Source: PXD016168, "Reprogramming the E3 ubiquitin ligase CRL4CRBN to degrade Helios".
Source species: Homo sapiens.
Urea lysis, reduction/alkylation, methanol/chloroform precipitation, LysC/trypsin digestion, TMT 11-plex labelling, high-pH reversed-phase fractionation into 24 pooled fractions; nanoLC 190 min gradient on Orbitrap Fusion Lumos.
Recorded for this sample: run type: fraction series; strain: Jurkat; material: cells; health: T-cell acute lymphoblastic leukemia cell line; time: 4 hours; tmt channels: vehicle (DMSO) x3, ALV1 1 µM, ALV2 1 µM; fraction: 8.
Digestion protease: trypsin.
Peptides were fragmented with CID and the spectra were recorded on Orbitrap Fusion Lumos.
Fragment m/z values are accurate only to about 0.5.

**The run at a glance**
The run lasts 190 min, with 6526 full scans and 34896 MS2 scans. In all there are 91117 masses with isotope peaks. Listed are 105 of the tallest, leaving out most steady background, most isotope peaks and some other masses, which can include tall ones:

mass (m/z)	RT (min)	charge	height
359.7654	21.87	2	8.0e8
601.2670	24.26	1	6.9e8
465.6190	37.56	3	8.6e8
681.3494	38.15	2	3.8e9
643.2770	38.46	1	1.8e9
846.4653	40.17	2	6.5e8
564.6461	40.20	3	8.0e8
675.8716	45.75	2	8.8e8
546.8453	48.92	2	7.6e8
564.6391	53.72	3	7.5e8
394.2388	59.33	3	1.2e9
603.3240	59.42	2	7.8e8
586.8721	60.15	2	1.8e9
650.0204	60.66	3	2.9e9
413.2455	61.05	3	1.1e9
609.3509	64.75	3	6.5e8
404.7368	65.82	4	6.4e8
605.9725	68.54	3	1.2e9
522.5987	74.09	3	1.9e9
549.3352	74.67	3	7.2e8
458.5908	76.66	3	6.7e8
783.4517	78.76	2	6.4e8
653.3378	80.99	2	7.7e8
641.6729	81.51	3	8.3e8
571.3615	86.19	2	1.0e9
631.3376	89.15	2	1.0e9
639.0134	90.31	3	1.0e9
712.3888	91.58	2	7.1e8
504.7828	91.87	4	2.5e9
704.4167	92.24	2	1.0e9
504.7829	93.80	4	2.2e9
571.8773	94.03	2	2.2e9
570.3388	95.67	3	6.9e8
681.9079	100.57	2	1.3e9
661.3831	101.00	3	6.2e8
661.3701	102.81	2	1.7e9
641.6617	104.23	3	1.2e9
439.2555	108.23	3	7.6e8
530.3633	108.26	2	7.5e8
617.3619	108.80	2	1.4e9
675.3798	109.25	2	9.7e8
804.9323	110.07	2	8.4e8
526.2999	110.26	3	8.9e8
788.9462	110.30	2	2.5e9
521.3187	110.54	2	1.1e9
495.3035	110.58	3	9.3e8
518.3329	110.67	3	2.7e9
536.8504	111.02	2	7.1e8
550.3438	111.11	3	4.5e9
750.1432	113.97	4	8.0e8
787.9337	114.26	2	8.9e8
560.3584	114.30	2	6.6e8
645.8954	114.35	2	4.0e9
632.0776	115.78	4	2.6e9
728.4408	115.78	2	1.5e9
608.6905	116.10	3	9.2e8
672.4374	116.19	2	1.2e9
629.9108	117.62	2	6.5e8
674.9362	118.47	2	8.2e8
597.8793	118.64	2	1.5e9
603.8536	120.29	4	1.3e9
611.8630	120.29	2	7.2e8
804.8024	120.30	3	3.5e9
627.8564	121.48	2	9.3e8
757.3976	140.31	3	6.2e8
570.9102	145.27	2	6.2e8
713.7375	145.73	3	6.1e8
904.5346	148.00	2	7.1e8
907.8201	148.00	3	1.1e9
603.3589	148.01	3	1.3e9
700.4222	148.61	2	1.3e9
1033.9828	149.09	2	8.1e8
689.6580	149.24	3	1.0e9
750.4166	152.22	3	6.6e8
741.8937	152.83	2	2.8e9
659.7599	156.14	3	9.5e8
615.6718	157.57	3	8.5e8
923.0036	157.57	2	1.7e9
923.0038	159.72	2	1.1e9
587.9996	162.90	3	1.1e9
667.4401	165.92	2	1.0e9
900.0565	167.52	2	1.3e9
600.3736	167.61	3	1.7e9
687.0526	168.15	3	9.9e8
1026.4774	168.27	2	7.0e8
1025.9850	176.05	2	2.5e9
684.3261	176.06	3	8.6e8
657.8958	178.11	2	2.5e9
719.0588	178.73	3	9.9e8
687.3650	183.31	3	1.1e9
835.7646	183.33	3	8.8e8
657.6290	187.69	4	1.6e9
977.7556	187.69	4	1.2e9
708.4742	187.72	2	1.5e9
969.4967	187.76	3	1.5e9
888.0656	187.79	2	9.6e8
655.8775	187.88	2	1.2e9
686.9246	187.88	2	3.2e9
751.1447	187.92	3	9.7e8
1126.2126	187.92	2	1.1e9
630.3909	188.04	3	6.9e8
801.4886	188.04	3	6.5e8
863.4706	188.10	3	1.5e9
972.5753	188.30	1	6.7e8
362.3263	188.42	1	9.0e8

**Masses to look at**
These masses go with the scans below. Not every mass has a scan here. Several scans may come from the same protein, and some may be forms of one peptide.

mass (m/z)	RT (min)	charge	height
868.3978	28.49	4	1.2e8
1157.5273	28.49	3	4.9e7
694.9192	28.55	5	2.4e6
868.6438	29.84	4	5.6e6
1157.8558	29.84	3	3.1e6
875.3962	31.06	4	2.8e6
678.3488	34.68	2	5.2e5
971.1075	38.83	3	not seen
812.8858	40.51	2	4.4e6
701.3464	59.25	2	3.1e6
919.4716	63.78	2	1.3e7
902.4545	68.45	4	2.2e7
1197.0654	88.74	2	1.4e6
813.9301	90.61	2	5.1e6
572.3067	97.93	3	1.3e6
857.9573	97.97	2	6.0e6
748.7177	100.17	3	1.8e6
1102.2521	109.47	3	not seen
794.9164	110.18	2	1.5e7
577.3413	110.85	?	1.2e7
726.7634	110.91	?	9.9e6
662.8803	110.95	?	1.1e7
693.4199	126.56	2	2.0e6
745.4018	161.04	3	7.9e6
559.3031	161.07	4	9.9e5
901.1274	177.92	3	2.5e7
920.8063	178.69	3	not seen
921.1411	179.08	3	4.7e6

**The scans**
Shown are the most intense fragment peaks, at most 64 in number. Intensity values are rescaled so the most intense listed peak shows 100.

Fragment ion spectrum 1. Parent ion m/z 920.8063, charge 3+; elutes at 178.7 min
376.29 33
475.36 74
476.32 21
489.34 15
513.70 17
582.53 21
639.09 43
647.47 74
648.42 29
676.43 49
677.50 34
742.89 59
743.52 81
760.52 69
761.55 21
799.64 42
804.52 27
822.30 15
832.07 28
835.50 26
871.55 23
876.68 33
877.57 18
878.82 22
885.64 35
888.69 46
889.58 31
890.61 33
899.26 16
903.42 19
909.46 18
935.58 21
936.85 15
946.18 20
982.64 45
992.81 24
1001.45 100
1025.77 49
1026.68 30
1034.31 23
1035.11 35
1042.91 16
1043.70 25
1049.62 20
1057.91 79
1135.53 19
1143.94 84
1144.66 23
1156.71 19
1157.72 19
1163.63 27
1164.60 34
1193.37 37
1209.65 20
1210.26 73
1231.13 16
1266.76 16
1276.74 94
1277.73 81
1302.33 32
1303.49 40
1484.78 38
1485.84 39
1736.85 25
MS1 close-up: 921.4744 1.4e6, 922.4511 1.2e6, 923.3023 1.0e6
Identified fragments: 376.29 is y1 +K[+229.1629] | 475.36 is y2 +V | 647.47 is y4 +GD | 760.52 is y5 +I | 888.69 is y6 +Q | 1025.77 is y7 +H | 513.70 is y7++ | 1156.71 is y8 +M | 1484.78 is y11 +PC[+57.0215]A | 742.89 is y11++ | 799.64 is y12++ +L | 1042.91 is y16++ | 676.43 is b4 | 804.52 is b5 +Q | 935.58 is b6 +M | 1049.62 is b7 +N | 1163.63 is b8 +N | 582.53 is b8++ | 1276.74 is b9 +L | 936.85 is b14++ | 1001.45 is b15++ +Q | 1057.91 is b16++ +I | 1143.94 is b18++ +GD | 1193.37 is b19++ +V | 871.55 is y6-NH3 | 1209.65 is y9-H2O | 1034.31 is y16-H2O++ | 476.32 is y2 13C | 648.42 is y4 13C | 761.55 is y5 13C | 889.58 is y6 13C | 1026.68 is y7 13C | 1277.73 is b9 13C | 1485.84 is y11 13C
Assignment: [+229.1629]-AFLDQMNNLPC[+57.0215]AMHQIGDVK[+229.1629]
Estimated probability: 0.99

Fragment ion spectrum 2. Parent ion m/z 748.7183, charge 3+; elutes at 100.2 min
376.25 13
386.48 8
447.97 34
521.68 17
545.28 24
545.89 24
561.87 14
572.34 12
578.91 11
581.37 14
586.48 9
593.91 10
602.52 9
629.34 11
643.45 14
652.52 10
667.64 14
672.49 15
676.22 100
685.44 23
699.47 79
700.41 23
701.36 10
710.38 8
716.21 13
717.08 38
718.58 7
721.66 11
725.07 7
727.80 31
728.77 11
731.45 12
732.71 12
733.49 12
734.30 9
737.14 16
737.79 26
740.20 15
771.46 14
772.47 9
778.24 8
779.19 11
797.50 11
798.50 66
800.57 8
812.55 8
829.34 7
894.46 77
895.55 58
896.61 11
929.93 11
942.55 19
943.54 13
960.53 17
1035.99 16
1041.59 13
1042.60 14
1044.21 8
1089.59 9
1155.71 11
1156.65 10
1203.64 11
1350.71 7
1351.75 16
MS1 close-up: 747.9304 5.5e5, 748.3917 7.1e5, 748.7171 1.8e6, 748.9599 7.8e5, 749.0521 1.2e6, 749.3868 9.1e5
Identified fragments: 581.37 is y5 | 710.38 is y6 +E | 797.50 is y7 +S | 894.46 is y8 +P | 447.97 is y8++ | 1041.59 is y9 +F | 521.68 is y9++ | 1155.71 is y10 +N | 737.79 is y13++ +GNF | 586.48 is b3 +[+229.1629]-ENL | 771.46 is b5 +NA | 386.48 is b5++ | 942.55 is b7 +GN | 1089.59 is b8 +F | 1203.64 is b9 +N | 602.52 is b9++ | 1350.71 is b10 +F | 676.22 is b10++ | 929.93 is b15++ | 1035.99 is b17++ +LV | 800.57 is a6 | 1156.65 is y10 13C
Assignment: [+229.1629]-ENLNAGNFNFPSEGHLVR
Estimated probability: 0.99

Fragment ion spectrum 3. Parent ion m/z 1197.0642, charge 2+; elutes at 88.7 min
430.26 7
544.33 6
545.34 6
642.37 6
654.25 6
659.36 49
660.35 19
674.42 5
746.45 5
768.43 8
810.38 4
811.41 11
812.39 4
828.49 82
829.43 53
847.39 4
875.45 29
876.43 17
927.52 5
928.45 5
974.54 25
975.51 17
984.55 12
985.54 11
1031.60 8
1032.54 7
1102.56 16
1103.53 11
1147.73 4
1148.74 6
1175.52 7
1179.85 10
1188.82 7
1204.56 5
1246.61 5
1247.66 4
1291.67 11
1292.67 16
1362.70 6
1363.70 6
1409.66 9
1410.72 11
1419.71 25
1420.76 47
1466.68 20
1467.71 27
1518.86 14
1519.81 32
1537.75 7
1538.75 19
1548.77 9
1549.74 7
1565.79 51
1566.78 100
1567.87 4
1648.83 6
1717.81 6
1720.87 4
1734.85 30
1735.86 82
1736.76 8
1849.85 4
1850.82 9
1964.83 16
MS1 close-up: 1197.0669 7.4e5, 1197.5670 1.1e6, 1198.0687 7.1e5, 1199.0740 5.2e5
Identified fragments: -
Assignment: unassigned

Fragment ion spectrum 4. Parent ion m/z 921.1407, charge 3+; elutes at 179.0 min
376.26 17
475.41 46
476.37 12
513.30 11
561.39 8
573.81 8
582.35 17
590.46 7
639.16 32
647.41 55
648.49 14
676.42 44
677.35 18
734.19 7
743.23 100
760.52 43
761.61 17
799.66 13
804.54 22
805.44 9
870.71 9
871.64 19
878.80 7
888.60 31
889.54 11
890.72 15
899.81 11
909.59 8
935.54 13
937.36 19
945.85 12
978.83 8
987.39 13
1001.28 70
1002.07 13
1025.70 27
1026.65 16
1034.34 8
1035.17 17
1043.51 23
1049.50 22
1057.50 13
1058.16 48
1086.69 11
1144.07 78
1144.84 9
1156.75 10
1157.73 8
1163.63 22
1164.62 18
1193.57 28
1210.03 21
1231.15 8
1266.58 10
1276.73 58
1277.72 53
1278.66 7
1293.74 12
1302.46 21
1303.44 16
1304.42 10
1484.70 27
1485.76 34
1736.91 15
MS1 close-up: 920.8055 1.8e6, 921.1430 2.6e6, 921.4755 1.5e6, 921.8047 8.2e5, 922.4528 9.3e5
Relative to scan 1, the neutral mass is about 1.00 Da heavier. Shared peaks include that scan's y5, y6, y7, y7++, y8, y11, y11++ and y12++.
Identified fragments: 376.26 is y1 +K[+229.1629] | 475.41 is y2 +V | 590.46 is y3 +D | 647.41 is y4 +G | 760.52 is y5 +I | 888.60 is y6 +Q | 1025.70 is y7 +H | 513.30 is y7++ | 1156.75 is y8 +M | 1484.70 is y11 +PC[+57.0215]A | 743.23 is y11++ | 799.66 is y12++ +L | 1043.51 is y16++ | 1231.15 is y19++ +FLD | 561.39 is b3 +[+229.1629]-AFL | 676.42 is b4 +D | 804.54 is b5 +Q | 935.54 is b6 +M | 1736.91 is b13 | 937.36 is b14++ +H | 1001.28 is b15++ +Q | 1058.16 is b16++ +I | 1086.69 is b17++ +G | 1144.07 is b18++ +D | 1193.57 is b19++ +V | 871.64 is y6-NH3 | 476.37 is y2 13C | 648.49 is y4 13C | 677.35 is b4 13C | 761.61 is y5 13C | 805.44 is b5 13C | 889.54 is y6 13C | 1026.65 is y7 13C
Assignment: [+229.1629]-AFLDQMNN[+0.9840]LPC[+57.0215]AMHQIGDVK[+229.1629]
Estimated probability: 0.80

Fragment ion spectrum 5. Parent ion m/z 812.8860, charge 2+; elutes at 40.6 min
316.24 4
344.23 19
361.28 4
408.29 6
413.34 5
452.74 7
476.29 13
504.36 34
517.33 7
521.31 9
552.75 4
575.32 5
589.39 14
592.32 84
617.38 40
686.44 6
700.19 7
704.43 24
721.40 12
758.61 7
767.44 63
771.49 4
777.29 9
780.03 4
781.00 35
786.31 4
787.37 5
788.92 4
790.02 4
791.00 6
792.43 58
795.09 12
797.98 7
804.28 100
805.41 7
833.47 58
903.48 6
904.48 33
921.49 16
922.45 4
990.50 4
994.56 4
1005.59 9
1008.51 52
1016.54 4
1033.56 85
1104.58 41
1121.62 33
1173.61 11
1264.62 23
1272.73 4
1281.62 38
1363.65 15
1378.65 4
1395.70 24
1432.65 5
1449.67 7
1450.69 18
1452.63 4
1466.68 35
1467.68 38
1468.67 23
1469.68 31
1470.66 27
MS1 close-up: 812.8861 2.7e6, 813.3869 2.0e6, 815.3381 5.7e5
Identified fragments: 361.28 is y3 +VSR | 521.31 is y4 +C[+57.0215] | 592.32 is y5 +A | 721.40 is y6 +E | 792.43 is y7 +A | 921.49 is y8 +E | 1008.51 is y9 +S | 1121.62 is y10 +L | 1281.62 is y11 +C[+57.0215] | 344.23 is b1 +[+229.1629]-N | 504.36 is b2 +C[+57.0215] | 617.38 is b3 +L | 704.43 is b4 +S | 833.47 is b5 +E | 904.48 is b6 +A | 1033.56 is b7 +E | 1104.58 is b8 +A | 1264.62 is b9 +C[+57.0215] | 1363.65 is b10 +V | 1450.69 is b11 +S | 575.32 is y5-NH3 | 903.48 is y8-H2O | 990.50 is y9-H2O | 686.44 is b4-H2O | 1016.54 is b7-NH3 | 1432.65 is b11-H2O | 316.24 is a1 | 476.29 is a2 | 589.39 is a3 | 1005.59 is a7 | 804.28 is precursor-H2O++ | 922.45 is y8 13C
Assignment: [+229.1629]-NC[+57.0215]LSEAEAC[+57.0215]VSR
Estimated probability: 0.99

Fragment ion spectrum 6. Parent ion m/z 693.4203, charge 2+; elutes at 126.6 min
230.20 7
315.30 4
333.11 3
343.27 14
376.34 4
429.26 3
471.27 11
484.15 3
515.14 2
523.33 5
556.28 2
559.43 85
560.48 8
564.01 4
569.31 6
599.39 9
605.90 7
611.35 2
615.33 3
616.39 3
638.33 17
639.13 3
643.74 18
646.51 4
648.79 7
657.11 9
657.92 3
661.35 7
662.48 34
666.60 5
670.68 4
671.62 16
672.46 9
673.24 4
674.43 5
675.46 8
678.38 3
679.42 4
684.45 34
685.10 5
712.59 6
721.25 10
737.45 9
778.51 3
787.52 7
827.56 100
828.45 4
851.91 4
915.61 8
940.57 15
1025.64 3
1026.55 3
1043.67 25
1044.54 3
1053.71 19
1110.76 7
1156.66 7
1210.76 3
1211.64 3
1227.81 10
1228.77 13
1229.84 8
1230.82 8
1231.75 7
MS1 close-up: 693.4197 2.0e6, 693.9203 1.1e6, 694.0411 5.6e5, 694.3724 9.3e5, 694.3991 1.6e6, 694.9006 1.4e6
Identified fragments: 333.11 is y3 +GTR | 559.43 is y5 +IL | 674.43 is y6 +D | 787.52 is y7 +L | 915.61 is y8 +Q | 1043.67 is y9 +Q | 343.27 is b1 +[+229.1629]-L | 471.27 is b2 +Q | 599.39 is b3 +Q | 712.59 is b4 +L | 827.56 is b5 +D | 940.57 is b6 +I | 1053.71 is b7 +L | 1110.76 is b8 +G | 429.26 is y4-NH3 | 1025.64 is y9-H2O | 684.45 is precursor-H2O++ | 560.48 is y5 13C | 828.45 is b5 13C | 1044.54 is y9 13C
Assignment: [+229.1629]-LQQLDILGTR
Estimated probability: 0.99

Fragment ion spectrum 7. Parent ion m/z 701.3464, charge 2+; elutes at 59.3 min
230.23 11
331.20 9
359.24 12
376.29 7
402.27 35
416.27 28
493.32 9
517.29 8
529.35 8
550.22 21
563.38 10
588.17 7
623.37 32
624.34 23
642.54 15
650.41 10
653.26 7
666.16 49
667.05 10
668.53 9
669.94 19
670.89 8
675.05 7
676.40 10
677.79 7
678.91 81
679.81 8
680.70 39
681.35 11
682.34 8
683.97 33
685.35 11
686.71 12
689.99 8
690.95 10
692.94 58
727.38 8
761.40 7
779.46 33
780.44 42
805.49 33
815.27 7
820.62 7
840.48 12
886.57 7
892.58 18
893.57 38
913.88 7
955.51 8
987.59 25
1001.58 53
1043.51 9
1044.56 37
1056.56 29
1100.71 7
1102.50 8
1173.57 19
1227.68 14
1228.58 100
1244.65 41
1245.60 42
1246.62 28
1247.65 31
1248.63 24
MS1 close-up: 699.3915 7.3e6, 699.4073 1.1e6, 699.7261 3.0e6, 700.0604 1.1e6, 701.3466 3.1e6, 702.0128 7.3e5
Identified fragments: 623.37 is y5 | 1043.51 is y9 | 359.24 is b1 +[+229.1629]-E | 416.27 is b2 +G | 650.41 is b4 +SF | 779.46 is b5 +E | 892.58 is b6 +L | 1227.68 is b9 +YGD | 493.32 is y4-NH3 | 761.40 is b5-H2O | 331.20 is a1
Assignment: [+229.1629]-EGSFELYGDR
Estimated probability: 0.90

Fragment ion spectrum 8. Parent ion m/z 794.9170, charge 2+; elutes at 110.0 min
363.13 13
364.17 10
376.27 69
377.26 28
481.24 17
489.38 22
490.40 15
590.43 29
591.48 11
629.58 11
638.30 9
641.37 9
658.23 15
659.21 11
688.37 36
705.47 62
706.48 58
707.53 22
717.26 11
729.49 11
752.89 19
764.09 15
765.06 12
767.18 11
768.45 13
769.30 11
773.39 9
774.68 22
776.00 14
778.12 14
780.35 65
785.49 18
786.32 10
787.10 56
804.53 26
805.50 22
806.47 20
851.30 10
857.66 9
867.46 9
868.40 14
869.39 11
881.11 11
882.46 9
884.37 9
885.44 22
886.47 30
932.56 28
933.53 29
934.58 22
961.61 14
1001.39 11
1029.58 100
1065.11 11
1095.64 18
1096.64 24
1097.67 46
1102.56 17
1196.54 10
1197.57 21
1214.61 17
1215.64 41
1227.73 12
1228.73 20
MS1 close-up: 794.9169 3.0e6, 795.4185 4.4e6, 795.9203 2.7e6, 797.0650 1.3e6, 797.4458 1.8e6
Identified fragments: 376.27 is y1 +K[+229.1629] | 489.38 is y2 +L | 590.43 is y3 +T | 705.47 is y4 +D | 804.53 is y5 +V | 932.56 is y6 +Q | 1095.64 is y7 +Y | 363.13 is b3 +TNF | 884.37 is b7 | 1196.54 is b10-NH3 | 591.48 is y3 13C
Assignment: TNFMYQVDTLK[+229.1629]
Estimated probability: 0.99

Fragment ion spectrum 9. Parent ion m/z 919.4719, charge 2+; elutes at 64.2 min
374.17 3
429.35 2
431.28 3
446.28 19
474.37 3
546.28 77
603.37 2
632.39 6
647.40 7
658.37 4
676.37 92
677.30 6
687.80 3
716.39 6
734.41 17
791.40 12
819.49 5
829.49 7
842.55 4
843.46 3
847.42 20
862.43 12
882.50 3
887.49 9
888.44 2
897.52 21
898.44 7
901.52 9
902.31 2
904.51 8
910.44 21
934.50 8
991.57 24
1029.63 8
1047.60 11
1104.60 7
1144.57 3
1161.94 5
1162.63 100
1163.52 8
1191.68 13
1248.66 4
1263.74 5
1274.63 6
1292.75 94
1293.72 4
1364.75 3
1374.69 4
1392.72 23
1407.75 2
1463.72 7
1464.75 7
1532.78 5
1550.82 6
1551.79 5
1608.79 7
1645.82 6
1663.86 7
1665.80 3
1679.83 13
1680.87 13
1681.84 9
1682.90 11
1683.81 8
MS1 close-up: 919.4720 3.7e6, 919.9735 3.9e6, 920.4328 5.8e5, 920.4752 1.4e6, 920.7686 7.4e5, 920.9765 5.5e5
Identified fragments: 446.28 is y4 | 676.37 is y6 +TE | 791.40 is y7 +D | 904.51 is y8 +I | 991.57 is y9 +S | 1104.60 is y10 +I | 1191.68 is y11 +S | 1292.75 is y12 +T | 1407.75 is y13 +D | 374.17 is b2 +[+229.1629]-GS | 431.28 is b3 +G | 546.28 is b4 +D | 647.40 is b5 +T | 734.41 is b6 +S | 847.42 is b7 +I | 934.50 is b8 +S | 1047.60 is b9 +I | 1162.63 is b10 +D | 1263.74 is b11 +T | 1392.72 is b12 +E | 1463.72 is b13 +A | 1550.82 is b14 +S | 1663.86 is b15 +I | 429.35 is y4-NH3 | 658.37 is y6-H2O | 887.49 is y8-NH3 | 1274.63 is y12-H2O | 716.39 is b6-H2O | 829.49 is b7-H2O | 1029.63 is b9-H2O | 1144.57 is b10-H2O | 1374.69 is b12-H2O | 1532.78 is b14-H2O | 1645.82 is b15-H2O | 819.49 is a7 | 1364.75 is a12 | 910.44 is precursor-H2O++ | 677.30 is y6 13C | 888.44 is y8-NH3 13C | 1163.52 is b10 13C | 1293.72 is y12 13C
Assignment: [+229.1629]-GSGDTSISIDTEASIR
Estimated probability: 0.99

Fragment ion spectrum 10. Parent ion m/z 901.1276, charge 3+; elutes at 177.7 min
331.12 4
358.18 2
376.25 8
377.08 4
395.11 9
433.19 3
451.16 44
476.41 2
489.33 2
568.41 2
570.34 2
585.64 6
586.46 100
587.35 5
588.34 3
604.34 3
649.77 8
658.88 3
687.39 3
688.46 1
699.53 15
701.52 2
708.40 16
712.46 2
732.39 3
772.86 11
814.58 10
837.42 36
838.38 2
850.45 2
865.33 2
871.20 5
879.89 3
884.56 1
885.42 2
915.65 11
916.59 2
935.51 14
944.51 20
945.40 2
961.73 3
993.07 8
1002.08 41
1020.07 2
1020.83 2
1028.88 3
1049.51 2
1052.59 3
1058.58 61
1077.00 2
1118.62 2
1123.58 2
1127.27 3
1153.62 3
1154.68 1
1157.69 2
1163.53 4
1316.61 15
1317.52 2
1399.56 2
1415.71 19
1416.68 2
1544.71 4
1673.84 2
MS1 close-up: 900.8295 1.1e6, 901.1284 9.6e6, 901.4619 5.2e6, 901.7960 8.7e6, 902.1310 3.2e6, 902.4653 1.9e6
Identified fragments: 376.25 is y1 +K[+229.1629] | 586.46 is y3 +PI | 699.53 is y4 +L | 814.58 is y5 +D | 915.65 is y6 +T | 1157.69 is y8 +EI | 476.41 is b2 +[+229.1629]-M[+15.9949]V | 604.34 is b3 +Q | 732.39 is b4 +Q | 1052.59 is b6 +C[+57.0215]C[+57.0215] | 1153.62 is b7 +T | 1316.61 is b8 +Y | 1415.71 is b9 +V | 708.40 is b9++ | 1544.71 is b10 +E | 772.86 is b10++ | 1673.84 is b11 +E | 837.42 is b11++ | 944.51 is b13++ +IT | 1002.08 is b14++ +D | 1058.58 is b15++ +L | 935.51 is b13-H2O++ | 993.07 is b14-H2O++ | 916.59 is y6 13C | 1154.68 is b7 13C | 1317.52 is b8 13C | 1416.68 is b9 13C
Assignment: [+229.1629]-M[+15.9949]VQQC[+57.0215]C[+57.0215]TYVEEITDLPIK[+229.1629]
Estimated probability: 0.99

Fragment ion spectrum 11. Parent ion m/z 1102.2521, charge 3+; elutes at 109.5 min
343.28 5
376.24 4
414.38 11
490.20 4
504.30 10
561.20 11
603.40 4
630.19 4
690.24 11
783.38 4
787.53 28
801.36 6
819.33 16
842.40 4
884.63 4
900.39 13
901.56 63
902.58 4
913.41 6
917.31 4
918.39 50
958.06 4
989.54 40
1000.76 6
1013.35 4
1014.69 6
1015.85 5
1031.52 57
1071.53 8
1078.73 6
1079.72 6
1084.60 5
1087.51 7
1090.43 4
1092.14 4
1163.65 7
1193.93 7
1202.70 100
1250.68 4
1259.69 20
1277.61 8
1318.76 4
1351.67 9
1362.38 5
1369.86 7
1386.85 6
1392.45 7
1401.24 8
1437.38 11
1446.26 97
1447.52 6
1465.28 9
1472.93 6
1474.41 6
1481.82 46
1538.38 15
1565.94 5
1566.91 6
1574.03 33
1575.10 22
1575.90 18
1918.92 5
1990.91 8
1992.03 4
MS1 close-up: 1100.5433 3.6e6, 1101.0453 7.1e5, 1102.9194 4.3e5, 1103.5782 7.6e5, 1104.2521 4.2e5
Identified fragments: 376.24 is y1 +K[+229.1629] | 504.30 is y2 +Q | 603.40 is y3 +V | 690.24 is y4 +S | 787.53 is y5 +P | 901.56 is y6 +N | 1163.65 is y8 +FD | 1277.61 is y9 +N | 1918.92 is y16 | 1318.76 is y22++ | 1362.38 is y23++ +S | 1446.26 is y25++ +PA | 1481.82 is y26++ +A | 343.28 is b1 +[+229.1629]-L | 414.38 is b2 +A | 783.38 is b6 | 1386.85 is b11 | 958.06 is b17++ | 1014.69 is b18++ +I | 1071.53 is b19++ +N | 1202.70 is b21++ +FD | 1351.67 is b24++ +NPS | 1401.24 is b25++ +V | 1465.28 is b26++ +Q | 884.63 is y6-NH3 | 1437.38 is y25-H2O++ | 1472.93 is y26-H2O++ | 1084.60 is b9-H2O | 1369.86 is b11-NH3 | 1565.94 is b13-NH3 | 1250.68 is b22-H2O++ | 1392.45 is b25-H2O++ | 1259.69 is b22++ or y9-H2O | 902.58 is y6 13C | 1566.91 is b13-NH3 13C
Assignment: [+229.1629]-LAPASNMTSQRPVSSTGINFDNPSVQK[+229.1629]
Estimated probability: 0.99

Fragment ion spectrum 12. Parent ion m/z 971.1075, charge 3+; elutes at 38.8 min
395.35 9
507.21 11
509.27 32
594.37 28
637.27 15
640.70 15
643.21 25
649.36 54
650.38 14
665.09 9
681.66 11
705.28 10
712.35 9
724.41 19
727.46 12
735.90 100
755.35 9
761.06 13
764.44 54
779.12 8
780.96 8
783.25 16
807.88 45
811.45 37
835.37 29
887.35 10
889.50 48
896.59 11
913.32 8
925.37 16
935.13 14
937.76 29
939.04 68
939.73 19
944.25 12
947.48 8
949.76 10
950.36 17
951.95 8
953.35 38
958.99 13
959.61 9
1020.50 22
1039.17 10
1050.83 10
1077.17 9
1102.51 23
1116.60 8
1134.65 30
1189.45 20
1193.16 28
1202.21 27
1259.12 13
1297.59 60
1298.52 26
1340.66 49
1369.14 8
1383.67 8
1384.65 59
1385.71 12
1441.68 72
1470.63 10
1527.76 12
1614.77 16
Identified fragments: 395.35 is y3 +YGR | 509.27 is y5 +GG | 637.27 is y6 +Q | 724.41 is y7 +S | 811.45 is y8 +S | 1102.51 is y10 +YQ | 1189.45 is y11 +S | 1470.63 is y14 +PPS | 735.90 is y14++ | 1527.76 is y15 +G | 764.44 is y15++ | 1614.77 is y16 +S | 807.88 is y16++ | 889.50 is y17++ +Y | 1039.17 is y20++ +GQN | 507.21 is b2 +[+229.1629]-YN | 594.37 is b3 +S | 835.37 is b6 +PGS | 1020.50 is b8 +GQ | 1134.65 is b9 +N | 1297.59 is b10 +Y | 649.36 is b10++ | 1384.65 is b11 +S | 1441.68 is b12 +G | 1202.21 is b21++ | 1259.12 is b23++ +GG | 1340.66 is b24++ +Y | 1369.14 is b25++ +G | 755.35 is y15-H2O++ | 1116.60 is b9-H2O | 761.06 is b13-H2O++ | 896.59 is b16-H2O++ | 1193.16 is b21-H2O++ | 1298.52 is b10 13C | 1385.71 is b11 13C
Assignment: [+229.1629]-YNSPGSGQNYSGPPSSYQSSQGGYGR
Estimated probability: 0.99

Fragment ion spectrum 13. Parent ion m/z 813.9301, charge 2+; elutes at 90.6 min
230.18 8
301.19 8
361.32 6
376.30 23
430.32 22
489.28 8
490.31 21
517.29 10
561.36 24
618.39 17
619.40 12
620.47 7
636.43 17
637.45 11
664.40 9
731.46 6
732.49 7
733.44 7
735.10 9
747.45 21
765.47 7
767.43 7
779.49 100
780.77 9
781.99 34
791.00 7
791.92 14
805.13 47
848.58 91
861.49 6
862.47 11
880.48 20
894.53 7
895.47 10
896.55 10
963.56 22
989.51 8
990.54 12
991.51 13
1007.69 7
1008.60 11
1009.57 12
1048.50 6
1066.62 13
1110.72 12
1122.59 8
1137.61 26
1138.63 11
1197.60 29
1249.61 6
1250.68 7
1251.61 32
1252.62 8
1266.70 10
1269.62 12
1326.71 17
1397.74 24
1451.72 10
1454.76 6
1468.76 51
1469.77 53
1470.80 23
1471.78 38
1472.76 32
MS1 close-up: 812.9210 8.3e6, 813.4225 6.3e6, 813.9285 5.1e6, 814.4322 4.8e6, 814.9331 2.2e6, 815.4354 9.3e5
Identified fragments: 376.30 is y1 +K[+229.1629] | 490.31 is y2 +N | 561.36 is y3 +A | 747.45 is y4 +W | 848.58 is y5 +T | 963.56 is y6 +D | 1110.72 is y7 +F | 1197.60 is y8 +S | 1326.71 is y9 +E | 301.19 is b1 +[+229.1629]-A | 430.32 is b2 +E | 517.29 is b3 +S | 664.40 is b4 +F | 779.49 is b5 +D | 880.48 is b6 +T | 1066.62 is b7 +W | 1137.61 is b8 +A | 1251.61 is b9 +N | 862.47 is b6-H2O | 1048.50 is b7-H2O | 489.28 is a3 | 636.43 is a4 | 805.13 is precursor-H2O++ | 1138.63 is b8 13C | 1252.62 is b9 13C
Assignment: [+229.1629]-AESFDTWANK[+229.1629]
Estimated probability: 0.99

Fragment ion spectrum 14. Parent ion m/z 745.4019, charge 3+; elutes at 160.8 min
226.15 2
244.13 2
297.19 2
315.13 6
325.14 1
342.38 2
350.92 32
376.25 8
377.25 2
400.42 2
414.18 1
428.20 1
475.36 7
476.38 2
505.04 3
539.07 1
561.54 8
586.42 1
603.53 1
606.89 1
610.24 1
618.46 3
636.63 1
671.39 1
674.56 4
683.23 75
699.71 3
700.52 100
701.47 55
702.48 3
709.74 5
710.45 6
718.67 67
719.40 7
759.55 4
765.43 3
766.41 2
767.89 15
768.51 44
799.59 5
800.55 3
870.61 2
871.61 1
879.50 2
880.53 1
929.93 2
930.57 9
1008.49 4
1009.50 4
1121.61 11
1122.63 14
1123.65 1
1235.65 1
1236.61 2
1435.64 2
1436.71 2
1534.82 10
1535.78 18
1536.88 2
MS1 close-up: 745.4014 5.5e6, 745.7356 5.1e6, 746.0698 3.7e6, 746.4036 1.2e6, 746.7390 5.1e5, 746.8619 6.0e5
Identified fragments: 376.25 is y1 +K[+229.1629] | 475.36 is y2 +V | 700.52 is y4 +PQ | 350.92 is y4++ | 799.59 is y5 +V | 870.61 is y6 +A | 765.43 is b4 | 879.50 is b5 +N | 1008.49 is b6 +E | 1121.61 is b7 +I | 561.54 is b7++ | 1235.65 is b8 +N | 618.46 is b8++ | 683.23 is b9++ +E | 718.67 is b10++ +A | 1534.82 is b11 +V | 767.89 is b11++ | 377.25 is y1 13C | 476.38 is y2 13C | 701.47 is y4 13C | 766.41 is b4 13C | 800.55 is y5 13C | 871.61 is y6 13C
Assignment: [+229.1629]-DFC[+57.0215]LNEINEAVPQVK[+229.1629]
Estimated probability: 0.99

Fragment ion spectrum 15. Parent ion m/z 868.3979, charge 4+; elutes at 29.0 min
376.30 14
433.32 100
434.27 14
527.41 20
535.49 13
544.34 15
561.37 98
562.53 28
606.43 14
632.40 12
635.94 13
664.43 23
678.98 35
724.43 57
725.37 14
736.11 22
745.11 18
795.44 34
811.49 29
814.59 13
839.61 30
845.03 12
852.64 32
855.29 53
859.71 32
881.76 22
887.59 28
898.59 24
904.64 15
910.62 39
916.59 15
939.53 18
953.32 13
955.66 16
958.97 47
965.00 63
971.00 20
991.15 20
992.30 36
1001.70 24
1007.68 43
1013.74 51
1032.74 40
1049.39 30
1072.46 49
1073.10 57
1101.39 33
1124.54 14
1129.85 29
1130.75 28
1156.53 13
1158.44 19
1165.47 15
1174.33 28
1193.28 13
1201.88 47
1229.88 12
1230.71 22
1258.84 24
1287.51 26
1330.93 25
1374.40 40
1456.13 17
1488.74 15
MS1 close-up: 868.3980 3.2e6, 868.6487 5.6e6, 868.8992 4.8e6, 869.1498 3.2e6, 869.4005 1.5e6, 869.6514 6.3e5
Identified fragments: 376.30 is y1 +K[+229.1629] | 433.32 is y2 +G | 561.37 is y3 +Q | 724.43 is y4 +Y | 811.49 is y5 +S | 898.59 is y6 +S | 955.66 is y7 +G | 535.49 is y9++ +GG | 1156.53 is y10 +S | 635.94 is y12++ +GG | 664.43 is y13++ +G | 992.30 is y20++ | 1049.39 is y21++ +N | 1174.33 is y23++ +SY | 845.03 is y26+++ +GGA | 632.40 is b5 | 795.44 is b6 +Y | 939.53 is b8 +GS | 1124.54 is b11 +GGA | 606.43 is b12++ +S | 1488.74 is b14 +YN | 991.15 is b20++ | 1072.46 is b21++ +Y | 1101.39 is b22++ +G | 1129.85 is b23++ +G | 1158.44 is b24++ +G | 1201.88 is b25++ +S | 1258.84 is b27++ +GG | 1287.51 is b28++ +G | 1330.93 is b29++ +S | 1374.40 is b30++ +S | 544.34 is y3-NH3 | 527.41 is b10++ or b4-H2O | 434.27 is y2 13C | 562.53 is y3 13C | 725.37 is y4 13C
Assignment: [+229.1629]-SGGNSYGSGGASYNPGSHGGYGGGSGGGSSYQGK[+229.1629]
Estimated probability: 0.99

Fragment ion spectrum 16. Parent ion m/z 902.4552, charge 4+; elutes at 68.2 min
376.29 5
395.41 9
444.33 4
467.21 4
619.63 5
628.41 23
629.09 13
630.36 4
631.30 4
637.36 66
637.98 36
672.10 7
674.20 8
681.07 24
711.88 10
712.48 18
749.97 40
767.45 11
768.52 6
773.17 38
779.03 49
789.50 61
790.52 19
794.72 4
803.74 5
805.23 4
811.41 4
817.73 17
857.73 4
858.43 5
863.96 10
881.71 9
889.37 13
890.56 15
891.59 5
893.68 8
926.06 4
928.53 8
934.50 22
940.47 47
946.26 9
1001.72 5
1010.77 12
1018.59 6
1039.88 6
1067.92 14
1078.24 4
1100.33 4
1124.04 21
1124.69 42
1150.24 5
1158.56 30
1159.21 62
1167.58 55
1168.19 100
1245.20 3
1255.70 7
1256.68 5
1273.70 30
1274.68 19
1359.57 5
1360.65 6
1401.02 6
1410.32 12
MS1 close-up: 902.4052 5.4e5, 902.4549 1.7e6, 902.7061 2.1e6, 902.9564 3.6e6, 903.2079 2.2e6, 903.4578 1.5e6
Identified fragments: 376.29 is y1 +K[+229.1629] | 789.50 is y5 | 395.41 is y5++ | 890.56 is y6 +T | 1018.59 is y7 +Q | 1273.70 is y10 +PGT | 637.36 is y10++ | 1360.65 is y11 +S | 681.07 is y11++ | 444.33 is b2 +[+229.1629]-VD | 817.73 is b13++ | 881.71 is b14++ +Q | 946.26 is b15++ +E | 1010.77 is b16++ +E | 674.20 is b16+++ | 1067.92 is b17++ +N | 712.48 is b17+++ | 1124.04 is b18++ +L | 749.97 is b18+++ | 1167.58 is b19++ +S | 779.03 is b19+++ | 863.96 is b22+++ +PGT | 940.47 is b24+++ +QT | 1255.70 is y10-H2O | 767.45 is a5 | 790.52 is y5 13C | 891.59 is y6 13C
Assignment: [+229.1629]-VDLHTSGEHSELVQEENLSPGTQTPSNDK[+229.1629]
Estimated probability: 0.99

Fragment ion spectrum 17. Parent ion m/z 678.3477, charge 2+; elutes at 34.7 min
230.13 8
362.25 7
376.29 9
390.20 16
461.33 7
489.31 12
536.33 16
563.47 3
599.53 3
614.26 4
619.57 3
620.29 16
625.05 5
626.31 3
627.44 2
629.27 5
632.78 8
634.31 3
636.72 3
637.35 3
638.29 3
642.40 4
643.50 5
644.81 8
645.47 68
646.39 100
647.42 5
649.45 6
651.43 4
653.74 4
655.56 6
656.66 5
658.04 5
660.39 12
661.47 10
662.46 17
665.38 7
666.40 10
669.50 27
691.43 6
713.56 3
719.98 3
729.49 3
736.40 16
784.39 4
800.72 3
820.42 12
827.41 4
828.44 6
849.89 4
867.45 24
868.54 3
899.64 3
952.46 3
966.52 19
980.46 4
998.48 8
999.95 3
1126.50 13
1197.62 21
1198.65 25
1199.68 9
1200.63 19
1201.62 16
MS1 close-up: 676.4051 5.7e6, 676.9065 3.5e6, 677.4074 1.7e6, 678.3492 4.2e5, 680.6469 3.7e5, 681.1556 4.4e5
Identified fragments: 376.29 is y1 +K[+229.1629] | 536.33 is y2 +C[+57.0215] | 665.38 is y3 +E | 736.40 is y4 +A | 867.45 is y5 +M | 966.52 is y6 +V | 390.20 is b1 +[+229.1629]-C[+57.0215] | 489.31 is b2 +V | 620.29 is b3 +M | 691.43 is b4 +A | 820.42 is b5 +E | 980.46 is b6 +C[+57.0215] | 362.25 is a1 | 461.33 is a2 | 952.46 is a6 | 669.50 is precursor-H2O++ | 868.54 is y5 13C
Assignment: [+229.1629]-C[+57.0215]VMAEC[+57.0215]K[+229.1629]
Estimated probability: 0.99

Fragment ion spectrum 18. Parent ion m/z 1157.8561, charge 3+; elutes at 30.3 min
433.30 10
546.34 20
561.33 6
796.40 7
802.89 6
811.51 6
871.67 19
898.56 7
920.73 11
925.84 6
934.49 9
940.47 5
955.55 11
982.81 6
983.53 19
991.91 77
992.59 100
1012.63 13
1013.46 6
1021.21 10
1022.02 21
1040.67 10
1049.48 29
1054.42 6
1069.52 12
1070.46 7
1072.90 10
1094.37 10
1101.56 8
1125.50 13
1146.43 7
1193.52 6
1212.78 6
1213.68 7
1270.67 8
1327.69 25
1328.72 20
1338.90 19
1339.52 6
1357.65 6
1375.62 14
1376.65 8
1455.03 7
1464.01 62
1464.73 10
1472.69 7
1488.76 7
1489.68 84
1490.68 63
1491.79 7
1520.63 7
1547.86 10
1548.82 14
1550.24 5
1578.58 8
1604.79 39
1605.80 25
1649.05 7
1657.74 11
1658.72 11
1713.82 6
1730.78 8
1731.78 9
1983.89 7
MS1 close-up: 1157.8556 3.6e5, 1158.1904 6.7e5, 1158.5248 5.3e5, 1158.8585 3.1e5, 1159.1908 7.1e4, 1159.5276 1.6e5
Compared with scan 15, the neutral mass is about 0.98 Da heavier. Shared peaks include that scan's b21++, b22++, y2, y3, y5, y6 and y7.
Identified fragments: 433.30 is y2 +GK[+229.1629] | 561.33 is y3 +Q | 811.51 is y5 +SY | 898.56 is y6 +S | 955.55 is y7 +G | 1012.63 is y8 +G | 1069.52 is y9 +G | 1213.68 is y11 +GS | 1270.67 is y12 +G | 1327.69 is y13 +G | 1547.86 is y15 +GY | 1604.79 is y16 +G | 802.89 is y16++ | 871.67 is y17++ +H | 1338.90 is y28++ | 1464.01 is y30++ +SY | 1578.58 is y33++ +GGN[+0.9840] | 546.34 is b4 | 796.40 is b6 +SY | 940.47 is b8 +GS | 1054.42 is b10 +GG | 1125.50 is b11 +A | 1375.62 is b13 +SY | 1489.68 is b14 +N | 1730.78 is b17 +PGS | 1072.90 is b21++ | 1101.56 is b22++ +G | 1548.82 is b33++ | 1357.65 is b13-H2O | 1713.82 is b17-NH3 | 934.49 is b18++ or y19-H2O++ | 991.91 is y20++ or b20++ | 1013.46 is y8 13C | 1070.46 is y9 13C | 1328.72 is y13 13C | 1376.65 is b13 13C | 1605.80 is y16 13C | 1731.78 is b17 13C
Assignment: [+229.1629]-SGGN[+0.9840]SYGSGGASYNPGSHGGYGGGSGGGSSYQGK[+229.1629]
Estimated probability: 0.95

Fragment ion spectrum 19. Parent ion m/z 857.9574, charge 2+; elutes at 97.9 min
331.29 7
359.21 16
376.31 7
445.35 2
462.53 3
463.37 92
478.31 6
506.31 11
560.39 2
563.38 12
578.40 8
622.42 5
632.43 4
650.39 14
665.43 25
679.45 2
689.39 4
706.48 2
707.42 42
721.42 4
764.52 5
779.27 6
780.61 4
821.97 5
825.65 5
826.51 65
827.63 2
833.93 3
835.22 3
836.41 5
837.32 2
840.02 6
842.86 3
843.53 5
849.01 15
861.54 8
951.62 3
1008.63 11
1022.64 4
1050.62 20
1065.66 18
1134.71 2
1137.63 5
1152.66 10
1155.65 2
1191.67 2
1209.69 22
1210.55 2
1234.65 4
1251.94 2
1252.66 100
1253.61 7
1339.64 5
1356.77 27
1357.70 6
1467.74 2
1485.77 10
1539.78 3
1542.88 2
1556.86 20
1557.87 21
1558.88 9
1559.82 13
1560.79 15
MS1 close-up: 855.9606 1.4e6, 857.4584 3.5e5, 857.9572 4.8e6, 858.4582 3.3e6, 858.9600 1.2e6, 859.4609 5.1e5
Identified fragments: 376.31 is y1 +K[+229.1629] | 463.37 is y2 +S | 578.40 is y3 +D | 665.43 is y4 +S | 764.52 is y5 +V | 861.54 is y6 +P | 1008.63 is y7 +F | 1065.66 is y8 +G | 1152.66 is y9 +S | 1209.69 is y10 +G | 1356.77 is y11 +F | 359.21 is b1 +[+229.1629]-E | 506.31 is b2 +F | 563.38 is b3 +G | 650.39 is b4 +S | 707.42 is b5 +G | 951.62 is b7 +FP | 1050.62 is b8 +V | 1137.63 is b9 +S | 1252.66 is b10 +D | 1339.64 is b11 +S | 445.35 is y2-H2O | 560.39 is y3-H2O | 843.53 is y6-H2O | 1134.71 is y9-H2O | 1191.67 is y10-H2O | 632.43 is b4-H2O | 689.39 is b5-H2O | 836.41 is b6-H2O | 1234.65 is b10-H2O | 331.29 is a1 | 478.31 is a2 | 622.42 is a4 | 679.45 is a5 | 826.51 is a6 | 1022.64 is a8 | 849.01 is precursor-H2O++ | 837.32 is b6-H2O 13C | 1210.55 is y10 13C | 1253.61 is b10 13C | 1357.70 is y11 13C
Assignment: [+229.1629]-EFGSGFPVSDSK[+229.1629]
Estimated probability: 0.99

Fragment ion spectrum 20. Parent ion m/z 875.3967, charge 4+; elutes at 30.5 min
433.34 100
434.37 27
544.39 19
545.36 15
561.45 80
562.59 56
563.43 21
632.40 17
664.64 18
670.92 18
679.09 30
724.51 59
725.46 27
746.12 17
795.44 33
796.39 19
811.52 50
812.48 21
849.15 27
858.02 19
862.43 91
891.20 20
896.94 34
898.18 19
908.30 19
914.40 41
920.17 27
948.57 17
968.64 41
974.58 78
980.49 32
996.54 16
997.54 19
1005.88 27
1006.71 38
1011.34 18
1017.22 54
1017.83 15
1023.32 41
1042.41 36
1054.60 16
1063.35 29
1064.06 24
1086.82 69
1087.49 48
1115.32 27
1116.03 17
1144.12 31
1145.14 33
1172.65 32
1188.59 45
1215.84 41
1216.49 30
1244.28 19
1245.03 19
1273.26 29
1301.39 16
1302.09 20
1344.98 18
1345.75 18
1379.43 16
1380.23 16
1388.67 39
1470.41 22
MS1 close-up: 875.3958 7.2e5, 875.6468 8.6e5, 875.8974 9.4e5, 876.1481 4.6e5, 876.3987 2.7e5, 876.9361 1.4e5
Compared with scan 15, the neutral mass is about 28.00 Da heavier. The peaks in common include that scan's b5, b6, y2, y3, y4 and y5. Moved by the same mass, divided by the ion's charge: that scan's b21++ to 1086.82, b22++ to 1115.32, b25++ to 1215.84, b28++ to 1301.39, b29++ to 1344.98.
Identified fragments: 433.34 is y2 +GK[+229.1629] | 561.45 is y3 +Q | 724.51 is y4 +Y | 811.52 is y5 +S | 746.12 is y14++ | 1005.88 is y20++ | 1063.35 is y21++ +N | 632.40 is b5 | 795.44 is b6 +Y | 996.54 is b9 +GSG | 1086.82 is b21++ | 1115.32 is b22++ +G | 1215.84 is b25++ +GGS | 1244.28 is b26++ +G | 1301.39 is b28++ +GG | 1344.98 is b29++ +S | 544.39 is y3-NH3 | 920.17 is y18-H2O++ | 434.37 is y2 13C | 725.46 is y4 13C | 796.39 is b6 13C | 812.48 is y5 13C
Assignment: [+229.1629]-SGGNSYGSGGASYNPGS[+27.9949]HGGYGGGSGGGSSYQGK[+229.1629]
Estimated probability: 0.50
Lower-ranked matches: [+229.1629]-SGGNSYGSGGASYNPGSHGGYGGGS[+27.9949]GGGSSYQGK[+229.1629] (0.10); [+229.1629]-SGGNSYGSGGAS[+27.9949]YNPGSHGGYGGGSGGGSSYQGK[+229.1629] (0.05); [+229.1629]-SGGNSYGSGGASYNPGSHGGYGGGSGGGS[+27.9949]SYQGK[+229.1629] (0.05)
The site of the modification is ambiguous.

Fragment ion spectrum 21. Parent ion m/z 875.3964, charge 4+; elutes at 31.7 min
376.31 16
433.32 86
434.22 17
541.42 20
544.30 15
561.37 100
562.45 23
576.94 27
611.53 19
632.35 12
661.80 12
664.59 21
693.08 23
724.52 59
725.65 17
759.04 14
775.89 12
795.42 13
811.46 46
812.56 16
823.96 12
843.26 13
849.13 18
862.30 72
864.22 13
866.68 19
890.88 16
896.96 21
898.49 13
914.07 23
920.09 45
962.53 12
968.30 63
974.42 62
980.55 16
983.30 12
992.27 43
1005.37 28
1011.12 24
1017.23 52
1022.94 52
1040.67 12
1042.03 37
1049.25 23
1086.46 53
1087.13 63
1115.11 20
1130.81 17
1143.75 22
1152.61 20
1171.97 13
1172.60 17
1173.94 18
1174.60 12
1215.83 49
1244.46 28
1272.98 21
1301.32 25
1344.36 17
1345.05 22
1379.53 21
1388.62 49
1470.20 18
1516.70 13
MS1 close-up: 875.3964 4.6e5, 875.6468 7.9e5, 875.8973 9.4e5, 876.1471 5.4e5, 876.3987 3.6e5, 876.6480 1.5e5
Against scan 15, this peptide measures about 27.99 Da heavier. Shared peaks include scan 15's y3, y4, y5, y6, y13++, y20++, y21++ and y23++. Moved by the same mass, divided by the ion's charge: scan 15's b11 to 1152.61, b14 to 1516.70, b20++ to 1005.37, b21++ to 1086.46, b22++ to 1115.11.
Identified fragments: 376.31 is y1 +K[+229.1629] | 433.32 is y2 +G | 561.37 is y3 +Q | 724.52 is y4 +Y | 811.46 is y5 +S | 898.49 is y6 +S | 664.59 is y13++ | 992.27 is y20++ | 661.80 is y20+++ | 1049.25 is y21++ +N | 1130.81 is y22++ +Y | 1173.94 is y23++ +S | 632.35 is b5 | 795.42 is b6 +Y | 1152.61 is b11 | 1516.70 is b14 +SYN | 1005.37 is b20++ | 1086.46 is b21++ +Y | 1115.11 is b22++ +G | 1143.75 is b23++ +G | 1171.97 is b24++ +G | 1215.83 is b25++ +S | 1244.46 is b26++ +G | 1272.98 is b27++ +G | 1301.32 is b28++ +G | 1345.05 is b29++ +S | 544.30 is y3-NH3 | 434.22 is y2 13C | 562.45 is y3 13C | 725.65 is y4 13C | 812.56 is y5 13C
Assignment: [+229.1629]-SGGNSYGS[+27.9949]GGASYNPGSHGGYGGGSGGGSSYQGK[+229.1629]
Estimated probability: 0.65
Lower-ranked matches: [+229.1629]-SGGNSYGSGGAS[+27.9949]YNPGSHGGYGGGSGGGSSYQGK[+229.1629] (0.10); [+229.1629]-SGGNS[+27.9949]YGSGGASYNPGSHGGYGGGSGGGSSYQGK[+229.1629] (0.05); [+229.1629]-S[+27.9949]GGNSYGSGGASYNPGSHGGYGGGSGGGSSYQGK[+229.1629] (0.05)
The site of the modification is ambiguous.

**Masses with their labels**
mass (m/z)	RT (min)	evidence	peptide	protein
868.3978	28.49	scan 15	[+229.1629]-SGGNSYGSGGASYNPGSHGGYGGGSGGGSSYQGK[+229.1629]	ILF3
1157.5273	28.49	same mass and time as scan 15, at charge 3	[+229.1629]-SGGNSYGSGGASYNPGSHGGYGGGSGGGSSYQGK[+229.1629]	ILF3
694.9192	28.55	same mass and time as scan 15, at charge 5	[+229.1629]-SGGNSYGSGGASYNPGSHGGYGGGSGGGSSYQGK[+229.1629]	ILF3
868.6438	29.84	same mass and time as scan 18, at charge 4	[+229.1629]-SGGN[+0.9840]SYGSGGASYNPGSHGGYGGGSGGGSSYQGK[+229.1629]	ILF3
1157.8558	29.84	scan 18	[+229.1629]-SGGN[+0.9840]SYGSGGASYNPGSHGGYGGGSGGGSSYQGK[+229.1629]	ILF3
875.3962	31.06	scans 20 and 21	[+229.1629]-SGGNSYGS[+27.9949]GGASYNPGSHGGYGGGSGGGSSYQGK[+229.1629] (site uncertain)	ILF3
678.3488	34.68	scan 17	[+229.1629]-C[+57.0215]VMAEC[+57.0215]K[+229.1629]	KDM5C
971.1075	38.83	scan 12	[+229.1629]-YNSPGSGQNYSGPPSSYQSSQGGYGR	ILF3
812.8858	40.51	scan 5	[+229.1629]-NC[+57.0215]LSEAEAC[+57.0215]VSR	KDM5C
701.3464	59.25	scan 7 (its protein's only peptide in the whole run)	[+229.1629]-EGSFELYGDR	OSCP1 (rests on one peptide)
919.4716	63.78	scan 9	[+229.1629]-GSGDTSISIDTEASIR	LRRFIP1
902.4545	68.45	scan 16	[+229.1629]-VDLHTSGEHSELVQEENLSPGTQTPSNDK[+229.1629]	ZNF281
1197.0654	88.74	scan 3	no label	-
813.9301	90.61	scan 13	[+229.1629]-AESFDTWANK[+229.1629]	KDM5C (or a close relative)
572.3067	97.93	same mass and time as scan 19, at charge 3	[+229.1629]-EFGSGFPVSDSK[+229.1629]	KDM5C
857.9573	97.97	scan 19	[+229.1629]-EFGSGFPVSDSK[+229.1629]	KDM5C
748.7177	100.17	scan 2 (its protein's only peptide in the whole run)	[+229.1629]-ENLNAGNFNFPSEGHLVR	DNAAF9 (rests on one peptide)
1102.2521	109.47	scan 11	[+229.1629]-LAPASNMTSQRPVSSTGINFDNPSVQK[+229.1629]	NCOA5
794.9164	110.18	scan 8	TNFMYQVDTLK[+229.1629]	LRRFIP1
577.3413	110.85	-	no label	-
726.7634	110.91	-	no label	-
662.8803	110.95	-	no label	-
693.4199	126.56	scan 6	[+229.1629]-LQQLDILGTR	FBXL4
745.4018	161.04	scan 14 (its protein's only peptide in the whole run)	[+229.1629]-DFC[+57.0215]LNEINEAVPQVK[+229.1629]	GRK3 (rests on one peptide)
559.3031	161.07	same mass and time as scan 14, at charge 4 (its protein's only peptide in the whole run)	[+229.1629]-DFC[+57.0215]LNEINEAVPQVK[+229.1629]	GRK3 (rests on one peptide)
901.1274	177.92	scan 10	[+229.1629]-M[+15.9949]VQQC[+57.0215]C[+57.0215]TYVEEITDLPIK[+229.1629]	PSMD12
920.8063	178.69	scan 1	[+229.1629]-AFLDQMNNLPC[+57.0215]AMHQIGDVK[+229.1629]	KDM5C
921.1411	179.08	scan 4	[+229.1629]-AFLDQMNN[+0.9840]LPC[+57.0215]AMHQIGDVK[+229.1629] (uncertain)	KDM5C, if the peptide is right

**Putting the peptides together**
- Scans 1, 5, 13, 17 and 19: 5 peptides of Lysine-specific demethylase 5C (KDM5C, P41229). These scans cover residues 371-377, 448-459, 767-776, 817-828 and 855-874 of its 1560 residues. 1 of the peptides could also come from a close relative. Scan 4 may belong here too.
- Scans 8 and 9: 2 peptides of Leucine-rich repeat flightless-interacting protein 1 (LRRFIP1, Q32MZ4). These scans cover residues 119-134 and 186-196 of its 808 residues.
- Scans 12, 15, 18 and 21: 2 peptides of Interleukin enhancer-binding factor 3 (ILF3, Q12906). These scans cover residues 816-849 and 858-883 of its 894 residues. Scan 20 may belong here too.